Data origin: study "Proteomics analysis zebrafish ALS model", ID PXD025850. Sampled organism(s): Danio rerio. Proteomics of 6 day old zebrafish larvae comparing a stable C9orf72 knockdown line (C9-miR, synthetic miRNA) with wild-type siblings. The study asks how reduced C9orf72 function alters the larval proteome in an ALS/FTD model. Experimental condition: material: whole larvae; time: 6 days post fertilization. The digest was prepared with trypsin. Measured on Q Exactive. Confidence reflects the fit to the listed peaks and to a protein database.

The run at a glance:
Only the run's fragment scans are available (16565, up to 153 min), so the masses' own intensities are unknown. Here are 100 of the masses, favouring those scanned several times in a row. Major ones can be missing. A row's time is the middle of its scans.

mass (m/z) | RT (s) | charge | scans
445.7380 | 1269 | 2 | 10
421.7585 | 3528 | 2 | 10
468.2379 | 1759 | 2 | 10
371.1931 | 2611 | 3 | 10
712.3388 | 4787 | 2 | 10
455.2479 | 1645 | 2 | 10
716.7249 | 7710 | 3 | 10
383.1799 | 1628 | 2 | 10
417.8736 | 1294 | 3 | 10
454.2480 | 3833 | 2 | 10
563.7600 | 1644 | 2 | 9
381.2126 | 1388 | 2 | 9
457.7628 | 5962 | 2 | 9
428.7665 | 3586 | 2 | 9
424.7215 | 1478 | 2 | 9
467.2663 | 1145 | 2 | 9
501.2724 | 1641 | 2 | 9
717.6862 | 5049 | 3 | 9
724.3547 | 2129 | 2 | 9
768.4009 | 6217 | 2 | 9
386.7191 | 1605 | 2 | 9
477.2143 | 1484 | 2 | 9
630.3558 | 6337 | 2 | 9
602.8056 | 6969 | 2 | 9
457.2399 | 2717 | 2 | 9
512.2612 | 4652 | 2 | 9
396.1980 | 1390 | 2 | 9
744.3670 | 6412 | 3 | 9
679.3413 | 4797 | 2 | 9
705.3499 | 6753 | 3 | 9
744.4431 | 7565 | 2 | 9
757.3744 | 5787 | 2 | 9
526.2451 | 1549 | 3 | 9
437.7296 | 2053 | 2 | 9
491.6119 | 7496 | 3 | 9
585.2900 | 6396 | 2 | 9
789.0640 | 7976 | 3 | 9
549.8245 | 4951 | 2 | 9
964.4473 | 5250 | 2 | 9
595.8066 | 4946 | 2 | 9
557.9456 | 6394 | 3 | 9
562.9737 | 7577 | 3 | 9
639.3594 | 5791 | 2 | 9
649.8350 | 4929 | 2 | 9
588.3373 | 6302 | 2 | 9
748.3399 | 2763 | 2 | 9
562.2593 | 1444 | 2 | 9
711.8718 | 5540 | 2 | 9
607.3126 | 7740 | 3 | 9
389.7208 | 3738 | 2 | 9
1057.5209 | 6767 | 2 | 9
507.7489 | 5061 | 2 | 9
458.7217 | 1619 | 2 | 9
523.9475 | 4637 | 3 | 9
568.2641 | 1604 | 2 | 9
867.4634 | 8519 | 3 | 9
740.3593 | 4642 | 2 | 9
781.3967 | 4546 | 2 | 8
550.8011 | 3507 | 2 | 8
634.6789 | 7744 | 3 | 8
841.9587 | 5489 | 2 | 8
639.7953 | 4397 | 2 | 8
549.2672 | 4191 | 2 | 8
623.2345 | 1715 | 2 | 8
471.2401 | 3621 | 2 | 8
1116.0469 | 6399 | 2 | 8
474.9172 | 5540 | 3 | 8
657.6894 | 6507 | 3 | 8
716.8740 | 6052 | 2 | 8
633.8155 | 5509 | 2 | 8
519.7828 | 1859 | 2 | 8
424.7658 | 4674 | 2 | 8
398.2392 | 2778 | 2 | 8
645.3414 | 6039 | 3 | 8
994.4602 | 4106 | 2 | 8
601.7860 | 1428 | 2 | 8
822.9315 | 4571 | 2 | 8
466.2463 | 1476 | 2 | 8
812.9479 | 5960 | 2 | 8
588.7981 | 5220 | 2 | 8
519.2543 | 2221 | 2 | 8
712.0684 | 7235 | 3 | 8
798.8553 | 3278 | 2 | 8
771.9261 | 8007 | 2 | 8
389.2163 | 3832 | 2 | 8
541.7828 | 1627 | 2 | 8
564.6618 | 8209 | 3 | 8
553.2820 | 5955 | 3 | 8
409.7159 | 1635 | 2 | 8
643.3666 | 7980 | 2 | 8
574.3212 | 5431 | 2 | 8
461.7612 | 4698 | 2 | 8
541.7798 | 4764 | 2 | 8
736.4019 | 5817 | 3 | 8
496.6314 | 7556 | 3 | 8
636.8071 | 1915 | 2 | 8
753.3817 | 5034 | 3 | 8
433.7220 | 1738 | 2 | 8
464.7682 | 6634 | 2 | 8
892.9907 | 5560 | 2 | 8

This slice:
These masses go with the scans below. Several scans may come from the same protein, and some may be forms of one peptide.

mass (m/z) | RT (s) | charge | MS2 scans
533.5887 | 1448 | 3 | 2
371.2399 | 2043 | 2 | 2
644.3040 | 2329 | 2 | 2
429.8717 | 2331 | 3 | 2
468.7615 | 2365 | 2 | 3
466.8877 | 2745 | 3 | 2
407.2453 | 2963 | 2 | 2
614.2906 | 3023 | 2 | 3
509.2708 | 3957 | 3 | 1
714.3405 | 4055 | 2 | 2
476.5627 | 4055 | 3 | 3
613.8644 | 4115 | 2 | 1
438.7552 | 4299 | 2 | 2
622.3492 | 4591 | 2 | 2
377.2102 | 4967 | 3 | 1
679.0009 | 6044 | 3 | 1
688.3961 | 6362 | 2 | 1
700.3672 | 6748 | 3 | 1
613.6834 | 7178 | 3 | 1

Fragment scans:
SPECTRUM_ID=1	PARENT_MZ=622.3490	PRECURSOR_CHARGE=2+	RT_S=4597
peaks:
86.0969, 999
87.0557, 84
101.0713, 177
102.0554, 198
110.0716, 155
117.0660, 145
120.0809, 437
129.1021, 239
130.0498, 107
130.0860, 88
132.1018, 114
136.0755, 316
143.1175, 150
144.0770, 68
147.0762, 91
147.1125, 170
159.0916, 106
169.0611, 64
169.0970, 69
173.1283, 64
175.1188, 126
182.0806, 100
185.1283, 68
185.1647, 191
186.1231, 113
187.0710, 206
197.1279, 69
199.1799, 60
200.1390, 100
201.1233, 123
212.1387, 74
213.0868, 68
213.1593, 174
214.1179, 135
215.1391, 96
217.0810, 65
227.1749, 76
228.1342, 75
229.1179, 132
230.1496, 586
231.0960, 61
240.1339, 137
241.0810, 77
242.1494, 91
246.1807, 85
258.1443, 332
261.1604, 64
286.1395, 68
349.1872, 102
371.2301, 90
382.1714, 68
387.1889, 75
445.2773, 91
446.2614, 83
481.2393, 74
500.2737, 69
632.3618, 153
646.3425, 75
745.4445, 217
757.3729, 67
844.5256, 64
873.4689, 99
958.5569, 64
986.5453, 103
What it could be:
#1 EGVNVITDAVVK: 0.99
Protein: Apoptosis-inducing factor 1, mitochondrial (aifm1, A0A8M2BCB6)
Peak labels: 86.0969 = immonium L/I, 87.0557 = immonium N, 102.0554 = a1, 129.1021 = y1-H2O, 130.0860 = y1-NH3, 147.1125 = y1, 169.0611 = b2-H2O, 187.0710 = b2, 246.1807 = y2, 258.1443 = a3, 286.1395 = b3, 382.1714 = b4-H2O, 387.1889 = internal TDAV, 481.2393 = b5-H2O, 632.3618 = y6, 745.4445 = y7, 958.5569 = y9

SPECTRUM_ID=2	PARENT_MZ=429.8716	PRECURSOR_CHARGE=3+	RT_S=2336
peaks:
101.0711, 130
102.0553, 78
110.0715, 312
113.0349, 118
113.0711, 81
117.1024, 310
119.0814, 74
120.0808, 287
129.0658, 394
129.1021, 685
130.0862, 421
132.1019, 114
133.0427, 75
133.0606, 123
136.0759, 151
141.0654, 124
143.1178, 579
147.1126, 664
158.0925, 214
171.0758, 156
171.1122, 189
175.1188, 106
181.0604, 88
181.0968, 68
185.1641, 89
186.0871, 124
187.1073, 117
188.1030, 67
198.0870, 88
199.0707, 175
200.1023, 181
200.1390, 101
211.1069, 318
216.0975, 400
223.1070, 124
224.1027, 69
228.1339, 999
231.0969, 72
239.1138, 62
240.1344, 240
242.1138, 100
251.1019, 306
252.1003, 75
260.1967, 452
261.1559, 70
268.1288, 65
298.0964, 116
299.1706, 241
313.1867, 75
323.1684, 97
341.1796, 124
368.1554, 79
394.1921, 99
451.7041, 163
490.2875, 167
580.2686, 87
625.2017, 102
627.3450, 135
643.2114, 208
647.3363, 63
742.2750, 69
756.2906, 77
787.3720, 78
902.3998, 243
What it could be:
#1 TNAVDC(cam)HTEIK: 0.99
Protein: Tetraspanin (cd81a, Q6PFU1)
Peak labels: 102.0553 = immonium E, 110.0715 = immonium H, 129.1021 = y1-H2O, 130.0862 = y1-NH3, 133.0427 = immonium C(cam), 147.1126 = y1, 188.1030 = a2, 198.0870 = b2-H2O, 199.0707 = b2-NH3, 216.0975 = b2, 260.1967 = y2, 368.1554 = internal HTE, 394.1921 = y6^2+, 451.7041 = y7^2+, 490.2875 = y4, 627.3450 = y5, 787.3720 = y6, 902.3998 = y7

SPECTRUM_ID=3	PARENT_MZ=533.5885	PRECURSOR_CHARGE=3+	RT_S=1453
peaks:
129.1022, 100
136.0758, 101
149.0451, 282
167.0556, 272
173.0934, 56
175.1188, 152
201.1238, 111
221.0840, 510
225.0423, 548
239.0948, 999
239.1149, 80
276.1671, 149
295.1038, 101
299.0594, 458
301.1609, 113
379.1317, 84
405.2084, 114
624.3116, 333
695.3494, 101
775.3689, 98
What it could be:
#1 GSRPPEAENQQETR: 0.99
Protein: Lens fiber major intrinsic protein (mipb, Q4ZJI3)
Peak labels: 175.1188 = y1, 276.1671 = y2, 301.1609 = b3, 405.2084 = y3, 624.3116 = b6, 695.3494 = b7, 775.3689 = y6

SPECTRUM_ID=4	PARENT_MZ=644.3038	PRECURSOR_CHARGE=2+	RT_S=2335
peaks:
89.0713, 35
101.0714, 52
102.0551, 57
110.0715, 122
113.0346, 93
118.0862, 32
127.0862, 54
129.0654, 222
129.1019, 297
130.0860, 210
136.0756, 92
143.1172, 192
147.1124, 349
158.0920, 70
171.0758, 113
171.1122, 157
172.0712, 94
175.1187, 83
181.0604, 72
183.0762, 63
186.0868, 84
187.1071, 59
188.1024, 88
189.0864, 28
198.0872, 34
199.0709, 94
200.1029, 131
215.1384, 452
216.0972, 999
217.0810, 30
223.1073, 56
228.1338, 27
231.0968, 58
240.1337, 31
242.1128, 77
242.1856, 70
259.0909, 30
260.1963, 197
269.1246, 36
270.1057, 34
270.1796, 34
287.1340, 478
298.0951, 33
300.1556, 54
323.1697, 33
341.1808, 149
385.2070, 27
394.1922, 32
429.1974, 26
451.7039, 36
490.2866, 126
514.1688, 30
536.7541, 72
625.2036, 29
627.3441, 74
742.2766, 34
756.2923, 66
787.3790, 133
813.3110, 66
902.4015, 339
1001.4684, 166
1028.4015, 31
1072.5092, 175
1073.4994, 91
Same neutral mass as scan 2, at another charge and at about the same time. The peaks in common include that scan's y1, y2, y4, y5, y6, y6^2+, y7 and y7^2+.
What it could be:
#1 TNAVDC(cam)HTEIK: 0.99
Protein: Tetraspanin (cd81a, Q6PFU1)
Peak labels: 102.0551 = immonium E, 110.0715 = immonium H, 129.1019 = y1-H2O, 130.0860 = y1-NH3, 143.1172 = internal AV-CO, 147.1124 = y1, 158.0920 = internal NA-CO, 171.1122 = internal AV, 186.0868 = internal NA, 188.1024 = a2, 198.0872 = b2-H2O, 199.0709 = b2-NH3, 216.0972 = b2, 231.0968 = internal TE, 242.1856 = y2-H2O, 260.1963 = y2, 269.1246 = b3-H2O, 270.1057 = b3-NH3, 287.1340 = b3, 298.0951 = internal C(cam)H, 394.1922 = y6^2+, 451.7039 = y7^2+, 490.2866 = y4, 514.1688 = internal DC(cam)HT, 536.7541 = y9^2+, 627.3441 = y5, 787.3790 = y6, 902.4015 = y7, 1001.4684 = y8, 1028.4015 = b9, 1072.5092 = y9

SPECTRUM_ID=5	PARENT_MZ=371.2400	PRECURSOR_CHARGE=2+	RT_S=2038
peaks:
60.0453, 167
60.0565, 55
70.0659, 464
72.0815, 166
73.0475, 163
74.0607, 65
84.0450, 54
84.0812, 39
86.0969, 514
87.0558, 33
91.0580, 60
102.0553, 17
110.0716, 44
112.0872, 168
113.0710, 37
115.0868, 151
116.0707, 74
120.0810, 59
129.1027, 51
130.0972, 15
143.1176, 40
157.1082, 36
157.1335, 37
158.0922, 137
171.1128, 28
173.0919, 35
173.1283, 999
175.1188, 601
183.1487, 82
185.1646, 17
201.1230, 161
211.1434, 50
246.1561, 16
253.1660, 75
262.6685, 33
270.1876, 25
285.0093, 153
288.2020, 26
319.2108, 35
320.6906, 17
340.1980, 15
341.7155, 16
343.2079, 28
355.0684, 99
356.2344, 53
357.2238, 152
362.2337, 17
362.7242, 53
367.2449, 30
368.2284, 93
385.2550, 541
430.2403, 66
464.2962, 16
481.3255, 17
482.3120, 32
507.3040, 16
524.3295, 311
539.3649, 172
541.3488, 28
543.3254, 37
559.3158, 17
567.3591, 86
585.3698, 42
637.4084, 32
What it could be:
#1 KARAPAK: 0.40
Protein: Serine/threonine-protein kinase VRK1 (vrk1, Q7ZUS1), if the peptide is right
Peak labels: 70.0659 = immonium P, 84.0812 = immonium K-NH3, 112.0872 = immonium R-NH3, 129.1027 = y1-H2O, 201.1230 = y2-NH3, 262.6685 = b5^2+, 356.2344 = b3, 362.2337 = precursor-H2O^2+, 362.7242 = precursor-NH3^2+, 368.2284 = y4-H2O, 507.3040 = b5-NH3, 524.3295 = b5

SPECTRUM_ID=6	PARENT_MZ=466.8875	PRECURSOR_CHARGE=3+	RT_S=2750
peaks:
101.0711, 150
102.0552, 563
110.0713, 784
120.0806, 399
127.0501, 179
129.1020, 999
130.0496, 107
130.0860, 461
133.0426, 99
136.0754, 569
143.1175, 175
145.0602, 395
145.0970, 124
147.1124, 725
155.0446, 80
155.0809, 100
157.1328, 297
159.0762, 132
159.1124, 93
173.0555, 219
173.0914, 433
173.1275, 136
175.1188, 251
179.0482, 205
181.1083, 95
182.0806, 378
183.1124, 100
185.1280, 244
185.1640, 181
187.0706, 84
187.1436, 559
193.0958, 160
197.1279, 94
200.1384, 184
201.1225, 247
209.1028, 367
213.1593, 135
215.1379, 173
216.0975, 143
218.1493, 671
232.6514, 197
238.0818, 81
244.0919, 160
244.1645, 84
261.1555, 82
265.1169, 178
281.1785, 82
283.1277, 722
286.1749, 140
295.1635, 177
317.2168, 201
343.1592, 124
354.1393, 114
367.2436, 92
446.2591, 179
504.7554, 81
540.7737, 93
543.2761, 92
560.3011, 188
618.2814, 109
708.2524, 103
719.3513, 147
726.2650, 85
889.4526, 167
What it could be:
#1 DGEAHTDLNEVAK: 0.99
Protein: Apoptosis-inducing factor 1, mitochondrial (aifm1, A0A8M2BCB6)
Peak labels: 102.0552 = immonium E, 110.0713 = immonium H, 129.1020 = y1-H2O, 130.0860 = y1-NH3, 145.0602 = a2, 147.1124 = y1, 155.0446 = b2-H2O, 159.1124 = y3^2+, 173.0555 = b2, 200.1384 = y2-H2O, 201.1225 = y2-NH3, 218.1493 = y2, 317.2168 = y3, 343.1592 = internal DLN, 354.1393 = internal HTD, 446.2591 = y4, 504.7554 = y9-H2O^2+, 543.2761 = y5-NH3, 560.3011 = y5, 708.2524 = b7-H2O, 726.2650 = b7, 889.4526 = y8

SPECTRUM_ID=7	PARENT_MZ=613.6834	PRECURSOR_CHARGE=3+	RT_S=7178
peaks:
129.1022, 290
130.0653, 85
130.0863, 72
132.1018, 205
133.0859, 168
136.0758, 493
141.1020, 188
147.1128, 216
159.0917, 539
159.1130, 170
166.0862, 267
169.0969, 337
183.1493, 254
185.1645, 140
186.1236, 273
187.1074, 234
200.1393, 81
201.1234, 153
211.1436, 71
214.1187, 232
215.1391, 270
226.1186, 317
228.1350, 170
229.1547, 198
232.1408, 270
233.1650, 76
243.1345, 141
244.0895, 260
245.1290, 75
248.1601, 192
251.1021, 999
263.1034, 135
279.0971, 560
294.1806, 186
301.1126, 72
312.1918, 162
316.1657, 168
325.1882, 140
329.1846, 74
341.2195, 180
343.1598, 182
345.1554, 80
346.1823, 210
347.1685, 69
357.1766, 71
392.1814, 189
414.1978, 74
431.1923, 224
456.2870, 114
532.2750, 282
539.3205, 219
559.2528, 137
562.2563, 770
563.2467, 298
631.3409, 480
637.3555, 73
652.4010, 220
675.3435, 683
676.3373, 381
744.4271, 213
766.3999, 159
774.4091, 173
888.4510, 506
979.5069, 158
What it could be:
#1 VSPITINLINVLSENGR: 0.90
Protein: ATP synthase peripheral stalk subunit OSCP, mitochondrial (atp5po, Q6DRD1)
Peak labels: 159.1130 = a2, 169.0969 = b2-H2O, 187.1074 = b2, 232.1408 = y2, 294.1806 = internal PIT-H2O, 301.1126 = internal ENG, 312.1918 = internal PIT, 341.2195 = internal INL, 346.1823 = y3, 539.3205 = internal PITIN, 562.2563 = y5, 652.4010 = internal PITINL, 675.3435 = y6, 774.4091 = y7, 888.4510 = y8

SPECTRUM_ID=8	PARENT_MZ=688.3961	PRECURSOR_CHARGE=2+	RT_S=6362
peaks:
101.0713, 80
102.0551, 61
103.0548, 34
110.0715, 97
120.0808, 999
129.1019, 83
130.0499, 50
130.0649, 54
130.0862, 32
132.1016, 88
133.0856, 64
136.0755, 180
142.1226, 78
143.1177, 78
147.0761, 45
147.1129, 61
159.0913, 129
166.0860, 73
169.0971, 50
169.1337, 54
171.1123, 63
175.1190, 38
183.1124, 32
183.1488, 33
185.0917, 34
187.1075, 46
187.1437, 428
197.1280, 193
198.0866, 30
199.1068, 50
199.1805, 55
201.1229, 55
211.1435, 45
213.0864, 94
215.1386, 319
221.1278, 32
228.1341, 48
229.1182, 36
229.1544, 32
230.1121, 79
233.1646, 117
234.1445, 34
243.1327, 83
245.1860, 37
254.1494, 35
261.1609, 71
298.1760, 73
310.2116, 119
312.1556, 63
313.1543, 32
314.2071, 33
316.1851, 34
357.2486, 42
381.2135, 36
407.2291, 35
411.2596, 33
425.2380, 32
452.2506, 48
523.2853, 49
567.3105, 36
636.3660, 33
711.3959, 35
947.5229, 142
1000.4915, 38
What it could be:
#1 LTLTPDVIAAFSK: 0.99
Protein: ATP synthase peripheral stalk subunit OSCP, mitochondrial (atp5po, Q6DRD1)
Peak labels: 120.0808 = immonium F, 129.1019 = y1-H2O, 130.0862 = y1-NH3, 147.1129 = y1, 171.1123 = internal TP-CO, 185.0917 = internal PD-CO, 187.1437 = a2, 197.1280 = b2-H2O, 199.1068 = internal TP, 213.0864 = internal PD, 215.1386 = b2, 234.1445 = y2, 298.1760 = internal TLT-H2O, 310.2116 = b3-H2O, 312.1556 = internal PDV, 316.1851 = internal TLT, 381.2135 = y3, 411.2596 = b4-H2O, 425.2380 = internal PDVI, 452.2506 = y4, 523.2853 = y5, 567.3105 = internal PDVIAA, 636.3660 = y6, 947.5229 = y9

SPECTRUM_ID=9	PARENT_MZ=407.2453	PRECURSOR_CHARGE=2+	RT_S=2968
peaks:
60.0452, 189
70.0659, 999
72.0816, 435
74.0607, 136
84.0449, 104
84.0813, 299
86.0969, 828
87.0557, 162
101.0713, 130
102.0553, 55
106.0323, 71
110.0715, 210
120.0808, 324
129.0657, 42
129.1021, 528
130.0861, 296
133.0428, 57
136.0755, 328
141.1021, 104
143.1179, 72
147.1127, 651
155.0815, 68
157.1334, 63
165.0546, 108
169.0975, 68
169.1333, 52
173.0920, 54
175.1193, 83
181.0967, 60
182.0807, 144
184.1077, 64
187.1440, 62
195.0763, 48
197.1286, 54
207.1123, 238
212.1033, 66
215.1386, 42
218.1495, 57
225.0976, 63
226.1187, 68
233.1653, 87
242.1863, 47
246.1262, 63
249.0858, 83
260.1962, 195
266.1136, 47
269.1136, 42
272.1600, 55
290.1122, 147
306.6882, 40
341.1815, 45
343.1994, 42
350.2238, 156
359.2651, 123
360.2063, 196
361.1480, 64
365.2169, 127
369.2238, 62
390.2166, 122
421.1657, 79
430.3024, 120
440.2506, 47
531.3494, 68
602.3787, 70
What it could be:
#1 NPATAVLK: 0.99
Protein: Tetraspanin (cd81a, Q6PFU1)
Peak labels: 70.0659 = immonium P, 72.0816 = immonium V, 74.0607 = immonium T, 84.0813 = immonium K-NH3, 86.0969 = immonium L/I, 87.0557 = a1, 129.1021 = y1-H2O, 130.0861 = y1-NH3, 141.1021 = internal PA-CO, 147.1127 = y1, 155.0815 = internal AT-H2O, 169.0975 = internal PA, 173.0920 = internal AT, 184.1077 = a2, 195.0763 = b2-NH3, 212.1033 = b2, 242.1863 = y2-H2O, 260.1962 = y2, 266.1136 = b3-NH3, 272.1600 = internal TAV, 341.1815 = internal PATA, 343.1994 = internal ATAV, 350.2238 = y7^2+, 359.2651 = y3, 430.3024 = y4, 440.2506 = internal PATAV, 531.3494 = y5

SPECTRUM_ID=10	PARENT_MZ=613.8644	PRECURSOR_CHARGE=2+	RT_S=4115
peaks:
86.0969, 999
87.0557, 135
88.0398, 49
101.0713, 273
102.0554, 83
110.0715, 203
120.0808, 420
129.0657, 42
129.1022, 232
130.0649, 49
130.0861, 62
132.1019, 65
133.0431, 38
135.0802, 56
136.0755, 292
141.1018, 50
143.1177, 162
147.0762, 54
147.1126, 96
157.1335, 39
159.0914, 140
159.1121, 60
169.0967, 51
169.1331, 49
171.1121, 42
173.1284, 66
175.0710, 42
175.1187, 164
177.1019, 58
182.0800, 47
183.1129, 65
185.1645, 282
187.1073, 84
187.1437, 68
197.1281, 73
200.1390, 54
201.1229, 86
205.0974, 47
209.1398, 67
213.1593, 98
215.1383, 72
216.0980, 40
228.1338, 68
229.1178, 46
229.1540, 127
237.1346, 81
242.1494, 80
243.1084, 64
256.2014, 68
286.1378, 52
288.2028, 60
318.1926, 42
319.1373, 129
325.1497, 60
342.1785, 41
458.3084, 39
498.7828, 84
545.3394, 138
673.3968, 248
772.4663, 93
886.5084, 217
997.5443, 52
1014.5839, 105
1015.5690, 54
What it could be:
#1 VLQNVQSAVLR: 0.99
Protein: NHL repeat-containing protein 2 isoform X1 (nhlrc2, A0A8M9QN08)
Peak labels: 86.0969 = immonium L/I, 87.0557 = immonium N, 101.0713 = immonium Q, 175.1187 = y1, 185.1645 = a2, 213.1593 = b2, 288.2028 = y2, 342.1785 = internal QNV, 458.3084 = y4, 498.7828 = y9-H2O^2+, 545.3394 = y5, 673.3968 = y6, 772.4663 = y7, 886.5084 = y8, 997.5443 = y9-NH3

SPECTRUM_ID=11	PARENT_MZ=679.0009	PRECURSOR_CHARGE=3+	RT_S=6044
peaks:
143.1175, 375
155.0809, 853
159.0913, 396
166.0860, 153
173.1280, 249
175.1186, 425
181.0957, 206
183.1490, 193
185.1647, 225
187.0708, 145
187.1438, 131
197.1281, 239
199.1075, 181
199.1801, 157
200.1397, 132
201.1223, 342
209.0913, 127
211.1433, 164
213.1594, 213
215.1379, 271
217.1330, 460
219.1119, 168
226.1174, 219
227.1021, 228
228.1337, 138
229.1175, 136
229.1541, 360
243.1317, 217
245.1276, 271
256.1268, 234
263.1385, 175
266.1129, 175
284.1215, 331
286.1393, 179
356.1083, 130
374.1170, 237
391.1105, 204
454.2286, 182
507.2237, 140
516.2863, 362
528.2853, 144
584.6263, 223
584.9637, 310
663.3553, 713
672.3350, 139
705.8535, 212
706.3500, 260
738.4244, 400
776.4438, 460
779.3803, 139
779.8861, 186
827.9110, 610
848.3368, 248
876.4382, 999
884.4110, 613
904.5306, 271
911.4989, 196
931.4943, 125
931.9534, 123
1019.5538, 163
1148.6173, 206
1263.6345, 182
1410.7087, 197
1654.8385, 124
What it could be:
#1 GPEPPFFDEDKLFNQVR: 0.99
Protein: Neutral ceramidase (asah2, Q5W7F1)
Peak labels: 155.0809 = b2, 175.1186 = y1, 256.1268 = a3, 266.1129 = b3-H2O, 284.1215 = b3, 507.2237 = internal PFFD, 516.2863 = y4, 584.6263 = y14^3+, 584.9637 = y14^3+ iso1, 663.3553 = y5, 705.8535 = y11^2+, 706.3500 = y11^2+ iso1, 776.4438 = y6, 779.3803 = y12^2+, 779.8861 = y12^2+ iso1, 827.9110 = y13^2+, 876.4382 = y14^2+, 904.5306 = y7, 931.9534 = y15-H2O^2+, 1019.5538 = y8, 1148.6173 = y9, 1263.6345 = y10, 1410.7087 = y11, 1654.8385 = y13

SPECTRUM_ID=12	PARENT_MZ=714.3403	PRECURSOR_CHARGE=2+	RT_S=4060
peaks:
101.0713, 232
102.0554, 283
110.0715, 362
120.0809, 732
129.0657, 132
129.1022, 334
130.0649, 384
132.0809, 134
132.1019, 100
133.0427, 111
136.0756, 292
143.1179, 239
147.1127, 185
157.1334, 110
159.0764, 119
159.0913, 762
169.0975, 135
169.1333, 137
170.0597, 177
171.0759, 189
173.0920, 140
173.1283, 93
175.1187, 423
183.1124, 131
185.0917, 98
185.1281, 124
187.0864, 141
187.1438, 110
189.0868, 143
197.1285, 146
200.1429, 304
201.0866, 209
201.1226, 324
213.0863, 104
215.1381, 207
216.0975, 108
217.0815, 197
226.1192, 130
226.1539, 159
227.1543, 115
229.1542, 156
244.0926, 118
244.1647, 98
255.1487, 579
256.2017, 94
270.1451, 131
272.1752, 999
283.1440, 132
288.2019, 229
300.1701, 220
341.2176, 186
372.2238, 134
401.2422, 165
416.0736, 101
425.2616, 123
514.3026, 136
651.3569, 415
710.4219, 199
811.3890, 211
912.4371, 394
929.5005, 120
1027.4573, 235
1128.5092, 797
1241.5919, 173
What it could be:
#1 WLTDTC(cam)PEHLR: 0.99
Protein: Tetraspanin (cd81a, Q6PFU1)
Peak labels: 102.0554 = immonium E, 110.0715 = immonium H, 133.0427 = immonium C(cam), 159.0913 = immonium W, 175.1187 = y1, 272.1752 = a2, 288.2019 = y2, 300.1701 = b2, 425.2616 = y3, 651.3569 = y5, 811.3890 = y6, 912.4371 = y7, 1027.4573 = y8, 1128.5092 = y9, 1241.5919 = y10

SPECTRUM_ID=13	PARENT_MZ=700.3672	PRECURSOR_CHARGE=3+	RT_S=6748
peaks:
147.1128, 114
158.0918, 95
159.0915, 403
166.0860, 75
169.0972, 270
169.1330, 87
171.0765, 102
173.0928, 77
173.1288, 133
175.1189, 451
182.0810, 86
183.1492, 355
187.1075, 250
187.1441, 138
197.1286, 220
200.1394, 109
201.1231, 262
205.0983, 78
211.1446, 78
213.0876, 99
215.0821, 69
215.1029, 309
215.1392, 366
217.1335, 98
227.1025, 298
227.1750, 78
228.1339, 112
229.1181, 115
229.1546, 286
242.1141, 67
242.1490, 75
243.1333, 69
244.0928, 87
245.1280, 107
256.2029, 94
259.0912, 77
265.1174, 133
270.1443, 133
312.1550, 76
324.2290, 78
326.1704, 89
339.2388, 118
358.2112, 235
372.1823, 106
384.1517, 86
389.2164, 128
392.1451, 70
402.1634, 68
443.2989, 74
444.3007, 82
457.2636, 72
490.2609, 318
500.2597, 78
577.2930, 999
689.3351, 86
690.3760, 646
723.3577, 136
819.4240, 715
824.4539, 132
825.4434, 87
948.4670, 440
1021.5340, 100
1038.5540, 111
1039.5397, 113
What it could be:
#1 VDPIKEIENLEEISTVDR: 0.99
Protein: Endoplasmic reticulum protein 44 (erp44, Q6P3G9)
Peak labels: 158.0918 = y1-NH3, 173.1288 = internal IS-CO, 175.1189 = y1, 183.1492 = internal PI-CO, 187.1075 = a2, 200.1394 = internal NL-CO, 201.1231 = internal IS, 211.1446 = internal PI, 213.0876 = internal DP, 215.1029 = b2, 215.1392 = internal EI-CO, 228.1339 = internal NL, 243.1333 = internal EI, 244.0928 = internal EN, 259.0912 = internal EE, 312.1550 = b3, 326.1704 = internal DPI, 339.2388 = internal PIK, 372.1823 = y3-NH3, 389.2164 = y3, 490.2609 = y4, 577.2930 = y5, 690.3760 = y6, 819.4240 = y7, 948.4670 = y8, 1021.5340 = b9-NH3, 1038.5540 = b9

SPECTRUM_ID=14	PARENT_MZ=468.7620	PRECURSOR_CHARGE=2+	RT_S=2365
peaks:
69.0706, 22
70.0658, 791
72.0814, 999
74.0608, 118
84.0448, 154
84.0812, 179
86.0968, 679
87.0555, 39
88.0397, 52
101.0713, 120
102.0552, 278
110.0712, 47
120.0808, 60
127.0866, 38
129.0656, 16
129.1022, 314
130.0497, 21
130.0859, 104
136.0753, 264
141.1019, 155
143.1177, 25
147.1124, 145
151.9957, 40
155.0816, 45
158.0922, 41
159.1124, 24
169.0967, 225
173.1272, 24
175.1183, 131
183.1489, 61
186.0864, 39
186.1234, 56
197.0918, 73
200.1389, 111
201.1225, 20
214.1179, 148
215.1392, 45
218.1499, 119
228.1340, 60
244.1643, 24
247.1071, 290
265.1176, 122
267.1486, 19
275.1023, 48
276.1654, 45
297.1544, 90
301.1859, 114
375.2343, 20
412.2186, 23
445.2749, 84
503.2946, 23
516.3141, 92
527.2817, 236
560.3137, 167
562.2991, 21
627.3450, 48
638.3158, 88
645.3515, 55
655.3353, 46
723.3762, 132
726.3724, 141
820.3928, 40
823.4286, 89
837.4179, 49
What it could be:
#1 IPAQPEGPK: 0.99
Protein: Golgi reassembly-stacking protein 1a isoform X1 (gorasp1a, A0A8M2BIG8)
Peak labels: 70.0658 = immonium P, 84.0448 = immonium E-H2O, 84.0812 = immonium K-NH3, 86.0968 = immonium L/I, 101.0713 = immonium Q, 102.0552 = immonium E, 129.1022 = y1-H2O, 130.0859 = y1-NH3, 147.1124 = y1, 183.1489 = a2, 244.1643 = y2, 297.1544 = internal PAQ, 301.1859 = y3, 412.2186 = y8^2+, 527.2817 = y5, 638.3158 = y6-NH3, 655.3353 = y6, 726.3724 = y7, 823.4286 = y8

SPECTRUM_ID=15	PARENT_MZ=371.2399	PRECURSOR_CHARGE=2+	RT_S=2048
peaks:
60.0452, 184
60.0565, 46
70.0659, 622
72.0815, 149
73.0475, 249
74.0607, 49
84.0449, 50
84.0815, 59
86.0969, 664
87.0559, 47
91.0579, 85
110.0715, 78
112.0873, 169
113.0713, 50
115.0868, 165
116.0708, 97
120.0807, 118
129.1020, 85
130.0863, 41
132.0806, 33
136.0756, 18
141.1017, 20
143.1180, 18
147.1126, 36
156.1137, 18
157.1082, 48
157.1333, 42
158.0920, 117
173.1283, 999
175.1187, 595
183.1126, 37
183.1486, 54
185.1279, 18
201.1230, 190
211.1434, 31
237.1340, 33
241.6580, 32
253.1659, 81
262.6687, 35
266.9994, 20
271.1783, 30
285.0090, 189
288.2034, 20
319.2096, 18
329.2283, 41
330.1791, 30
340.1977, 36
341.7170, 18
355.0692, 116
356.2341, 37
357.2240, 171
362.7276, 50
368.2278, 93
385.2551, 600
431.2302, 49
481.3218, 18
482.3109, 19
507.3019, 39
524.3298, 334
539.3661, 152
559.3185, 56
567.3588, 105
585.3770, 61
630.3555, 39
What it could be:
#1 KARAPAK: 0.75
Protein: Serine/threonine-protein kinase VRK1 (vrk1, Q7ZUS1), if the peptide is right
Peak labels: 70.0659 = immonium P, 84.0815 = immonium K-NH3, 112.0873 = immonium R-NH3, 129.1020 = y1-H2O, 130.0863 = y1-NH3, 147.1126 = y1, 183.1126 = b2-NH3, 201.1230 = y2-NH3, 262.6687 = b5^2+, 356.2341 = b3, 362.7276 = precursor-NH3^2+, 368.2278 = y4-H2O, 507.3019 = b5-NH3, 524.3298 = b5

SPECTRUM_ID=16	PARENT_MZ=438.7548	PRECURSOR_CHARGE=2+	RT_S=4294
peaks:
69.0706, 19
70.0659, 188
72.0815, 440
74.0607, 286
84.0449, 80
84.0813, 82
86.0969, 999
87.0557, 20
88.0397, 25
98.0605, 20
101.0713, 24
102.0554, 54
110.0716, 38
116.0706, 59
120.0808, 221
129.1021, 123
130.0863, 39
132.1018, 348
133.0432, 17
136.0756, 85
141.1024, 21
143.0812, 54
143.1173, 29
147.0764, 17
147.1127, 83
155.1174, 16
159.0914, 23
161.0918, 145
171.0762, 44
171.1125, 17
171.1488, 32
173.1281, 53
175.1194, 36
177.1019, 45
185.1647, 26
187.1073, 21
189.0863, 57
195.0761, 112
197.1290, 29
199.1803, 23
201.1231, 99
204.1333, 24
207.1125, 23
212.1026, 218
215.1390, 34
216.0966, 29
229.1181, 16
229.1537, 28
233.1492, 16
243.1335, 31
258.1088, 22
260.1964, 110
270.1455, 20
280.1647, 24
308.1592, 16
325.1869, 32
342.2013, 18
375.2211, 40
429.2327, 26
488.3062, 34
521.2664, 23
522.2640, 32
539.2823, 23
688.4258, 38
What it could be:
#1 TSSLLDLK: 0.99
Protein: Tetraspanin (cd81a, Q6PFU1)
Peak labels: 74.0607 = a1, 84.0813 = immonium K-NH3, 86.0969 = immonium L/I, 88.0397 = immonium D, 129.1021 = y1-H2O, 130.0863 = y1-NH3, 147.1127 = y1, 161.0918 = a2, 171.0762 = b2-H2O, 189.0863 = b2, 258.1088 = b3-H2O, 260.1964 = y2, 342.2013 = internal LLD, 375.2211 = y3, 429.2327 = internal SLLD, 488.3062 = y4, 688.4258 = y6

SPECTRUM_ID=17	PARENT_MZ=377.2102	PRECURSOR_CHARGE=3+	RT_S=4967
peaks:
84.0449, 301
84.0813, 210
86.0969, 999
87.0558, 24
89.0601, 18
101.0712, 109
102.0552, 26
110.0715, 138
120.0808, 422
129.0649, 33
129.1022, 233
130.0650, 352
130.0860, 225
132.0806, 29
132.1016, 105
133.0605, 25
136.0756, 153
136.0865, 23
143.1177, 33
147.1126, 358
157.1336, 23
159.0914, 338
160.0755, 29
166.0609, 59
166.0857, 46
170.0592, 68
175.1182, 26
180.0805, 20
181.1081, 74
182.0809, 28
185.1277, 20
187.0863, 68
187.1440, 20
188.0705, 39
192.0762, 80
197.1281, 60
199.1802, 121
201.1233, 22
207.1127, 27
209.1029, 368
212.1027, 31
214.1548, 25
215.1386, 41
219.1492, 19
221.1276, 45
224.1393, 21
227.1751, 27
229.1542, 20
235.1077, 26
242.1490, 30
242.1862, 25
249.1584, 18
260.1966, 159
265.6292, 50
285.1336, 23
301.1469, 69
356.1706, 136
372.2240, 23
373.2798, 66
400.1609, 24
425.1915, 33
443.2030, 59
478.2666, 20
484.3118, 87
What it could be:
#1 AHFSWQIIK: 0.99
Protein: Glutathione reductase, mitochondrial isoform X1 (gsr, A0A8M2BHF6)
Peak labels: 84.0449 = immonium Q-NH3, 84.0813 = immonium K-NH3, 86.0969 = immonium L/I, 101.0712 = immonium Q, 110.0715 = immonium H, 120.0808 = immonium F, 129.1022 = y1-H2O, 130.0860 = y1-NH3, 147.1126 = y1, 159.0914 = immonium W, 181.1081 = a2, 187.1440 = y3^2+, 199.1802 = internal II-CO, 207.1127 = internal FS-CO, 209.1029 = b2, 214.1548 = internal QI-CO, 227.1751 = internal II, 235.1077 = internal FS, 242.1490 = internal QI, 242.1862 = y2-H2O, 260.1966 = y2, 285.1336 = internal HF, 356.1706 = b3, 373.2798 = y3, 425.1915 = b4-H2O, 443.2030 = b4, 484.3118 = y4-NH3

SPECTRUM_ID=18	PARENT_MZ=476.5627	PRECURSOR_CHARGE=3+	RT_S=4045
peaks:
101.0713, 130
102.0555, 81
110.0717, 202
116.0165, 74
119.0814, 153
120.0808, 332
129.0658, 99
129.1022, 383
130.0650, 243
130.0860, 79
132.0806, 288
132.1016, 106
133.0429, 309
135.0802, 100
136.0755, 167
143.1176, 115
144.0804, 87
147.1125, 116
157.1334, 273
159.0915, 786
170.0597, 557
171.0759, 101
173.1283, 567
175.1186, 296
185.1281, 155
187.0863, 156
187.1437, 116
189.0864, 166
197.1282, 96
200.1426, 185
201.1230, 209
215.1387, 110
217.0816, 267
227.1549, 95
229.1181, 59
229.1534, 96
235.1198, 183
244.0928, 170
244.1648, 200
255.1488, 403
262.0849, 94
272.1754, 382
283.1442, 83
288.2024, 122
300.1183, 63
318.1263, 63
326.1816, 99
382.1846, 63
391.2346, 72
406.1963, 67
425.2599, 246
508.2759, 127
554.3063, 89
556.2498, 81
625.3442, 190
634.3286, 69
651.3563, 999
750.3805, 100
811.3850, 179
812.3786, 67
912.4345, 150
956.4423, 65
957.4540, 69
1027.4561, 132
Same neutral mass as scan 12, at another charge and at about the same time. The peaks in common include that scan's y1, y2, y3, y5, y6, y7 and y8.
What it could be:
#1 WLTDTC(cam)PEHLR: 0.99
Protein: Tetraspanin (cd81a, Q6PFU1)
Peak labels: 102.0555 = immonium E, 110.0717 = immonium H, 133.0429 = immonium C(cam), 159.0915 = immonium W, 175.1186 = y1, 272.1754 = a2, 288.2024 = y2, 300.1183 = internal TDT-H2O, 318.1263 = internal TDT, 326.1816 = y5^2+, 406.1963 = y6^2+, 425.2599 = y3, 554.3063 = y4, 556.2498 = y9-NH3^2+, 634.3286 = y5-NH3, 651.3563 = y5, 811.3850 = y6, 912.4345 = y7, 1027.4561 = y8

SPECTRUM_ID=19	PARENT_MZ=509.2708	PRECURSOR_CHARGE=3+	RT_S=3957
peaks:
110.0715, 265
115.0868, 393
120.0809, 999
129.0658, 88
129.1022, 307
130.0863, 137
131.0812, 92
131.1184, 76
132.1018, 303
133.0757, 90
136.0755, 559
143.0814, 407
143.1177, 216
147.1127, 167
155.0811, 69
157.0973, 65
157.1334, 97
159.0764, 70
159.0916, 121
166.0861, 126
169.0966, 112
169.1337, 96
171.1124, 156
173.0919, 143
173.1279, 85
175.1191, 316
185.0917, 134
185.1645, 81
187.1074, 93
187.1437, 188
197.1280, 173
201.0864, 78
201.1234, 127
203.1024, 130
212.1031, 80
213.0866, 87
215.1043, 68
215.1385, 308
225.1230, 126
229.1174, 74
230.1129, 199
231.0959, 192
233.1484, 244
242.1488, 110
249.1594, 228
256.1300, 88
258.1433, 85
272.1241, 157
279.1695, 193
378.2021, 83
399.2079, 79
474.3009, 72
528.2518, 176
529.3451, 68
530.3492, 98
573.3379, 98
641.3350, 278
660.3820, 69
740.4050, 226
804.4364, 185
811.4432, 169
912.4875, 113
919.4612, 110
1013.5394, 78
What it could be:
#1 AAELGATTAVIESHR: 0.99
Protein: Glutathione reductase, mitochondrial isoform X1 (gsr, A0A8M2BHF6)
Peak labels: 110.0715 = immonium H, 115.0868 = a2, 143.0814 = b2, 175.1191 = y1, 212.1031 = internal GAT-H2O, 230.1129 = internal GAT, 242.1488 = internal LGA, 272.1241 = b3, 399.2079 = y3, 528.2518 = y4, 641.3350 = y5, 740.4050 = y6, 811.4432 = y7, 912.4875 = y8, 1013.5394 = y9

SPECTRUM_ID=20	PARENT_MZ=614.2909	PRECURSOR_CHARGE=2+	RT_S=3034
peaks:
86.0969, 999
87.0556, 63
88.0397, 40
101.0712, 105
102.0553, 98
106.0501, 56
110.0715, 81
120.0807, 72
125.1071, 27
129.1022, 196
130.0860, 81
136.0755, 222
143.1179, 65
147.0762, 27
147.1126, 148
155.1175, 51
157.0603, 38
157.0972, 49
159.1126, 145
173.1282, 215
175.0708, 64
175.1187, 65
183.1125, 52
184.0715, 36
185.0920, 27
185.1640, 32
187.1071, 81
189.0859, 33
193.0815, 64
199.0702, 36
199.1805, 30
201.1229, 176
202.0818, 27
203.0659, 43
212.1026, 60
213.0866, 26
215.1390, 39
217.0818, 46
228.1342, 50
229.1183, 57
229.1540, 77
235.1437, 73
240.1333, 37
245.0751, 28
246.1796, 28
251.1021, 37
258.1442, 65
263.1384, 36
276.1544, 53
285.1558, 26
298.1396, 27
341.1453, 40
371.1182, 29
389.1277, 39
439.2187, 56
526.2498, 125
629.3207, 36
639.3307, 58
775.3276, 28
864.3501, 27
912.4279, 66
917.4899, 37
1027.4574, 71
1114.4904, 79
What it could be:
#1 LSDGSEISYEK: 0.99
Protein: Apoptosis-inducing factor 1, mitochondrial (aifm1, A0A8M2BCB6)
Peak labels: 86.0969 = immonium L/I, 88.0397 = immonium D, 102.0553 = immonium E, 129.1022 = y1-H2O, 130.0860 = y1-NH3, 136.0755 = immonium Y, 147.1126 = y1, 173.1282 = a2, 175.0708 = internal SD-CO, 183.1125 = b2-H2O, 189.0859 = internal SE-CO, 199.0702 = internal SE-H2O, 201.1229 = b2, 203.0659 = internal SD, 217.0818 = internal SE, 251.1021 = internal SY, 258.1442 = y2-H2O, 276.1544 = y2, 298.1396 = b3-H2O, 389.1277 = internal DGSE, 439.2187 = y3, 526.2498 = y4, 639.3307 = y5, 912.4279 = y8, 1027.4574 = y9, 1114.4904 = y10

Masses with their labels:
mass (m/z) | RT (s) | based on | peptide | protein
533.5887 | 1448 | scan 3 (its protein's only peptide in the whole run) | GSRPPEAENQQETR | mipb (rests on one peptide)
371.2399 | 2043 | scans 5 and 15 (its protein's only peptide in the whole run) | KARAPAK (uncertain) | vrk1, if the peptide is right (rests on one peptide)
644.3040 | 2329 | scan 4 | TNAVDC(cam)HTEIK | cd81a
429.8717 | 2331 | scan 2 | TNAVDC(cam)HTEIK | cd81a
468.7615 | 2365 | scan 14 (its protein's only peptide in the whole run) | IPAQPEGPK | gorasp1a (rests on one peptide)
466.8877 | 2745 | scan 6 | DGEAHTDLNEVAK | aifm1
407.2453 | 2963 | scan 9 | NPATAVLK | cd81a
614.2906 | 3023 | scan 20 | LSDGSEISYEK | aifm1
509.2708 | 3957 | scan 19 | AAELGATTAVIESHR | gsr
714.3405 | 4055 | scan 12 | WLTDTC(cam)PEHLR | cd81a
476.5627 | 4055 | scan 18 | WLTDTC(cam)PEHLR | cd81a
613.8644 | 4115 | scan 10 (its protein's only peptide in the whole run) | VLQNVQSAVLR | nhlrc2 (rests on one peptide)
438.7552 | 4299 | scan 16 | TSSLLDLK | cd81a
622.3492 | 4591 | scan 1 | EGVNVITDAVVK | aifm1
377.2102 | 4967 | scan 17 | AHFSWQIIK | gsr
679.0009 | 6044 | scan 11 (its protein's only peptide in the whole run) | GPEPPFFDEDKLFNQVR | asah2 (rests on one peptide)
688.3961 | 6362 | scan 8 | LTLTPDVIAAFSK | atp5po
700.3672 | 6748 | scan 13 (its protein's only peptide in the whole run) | VDPIKEIENLEEISTVDR | erp44 (rests on one peptide)
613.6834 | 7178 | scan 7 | VSPITINLINVLSENGR | atp5po

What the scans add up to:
- Scans 1, 6 and 20: 3 peptides of Apoptosis-inducing factor 1, mitochondrial (aifm1, A0A8M2BCB6). These scans cover residues 382-392, 496-507 and 729-741 of its 748 residues.
- Scans 2, 4, 9, 12, 16 and 18: 4 peptides of Tetraspanin (cd81a, Q6PFU1). These scans cover residues 43-50, 145-152 and 174-195 of its 236 residues.
- Scans 7 and 8: 2 peptides of ATP synthase peripheral stalk subunit OSCP, mitochondrial (atp5po, Q6DRD1). These scans cover residues 98-127 of its 209 residues.
- Scans 17 and 19: 2 peptides of Glutathione reductase, mitochondrial isoform X1 (gsr, A0A8M2BHF6). These scans cover residues 58-72 and 111-119 of its 500 residues.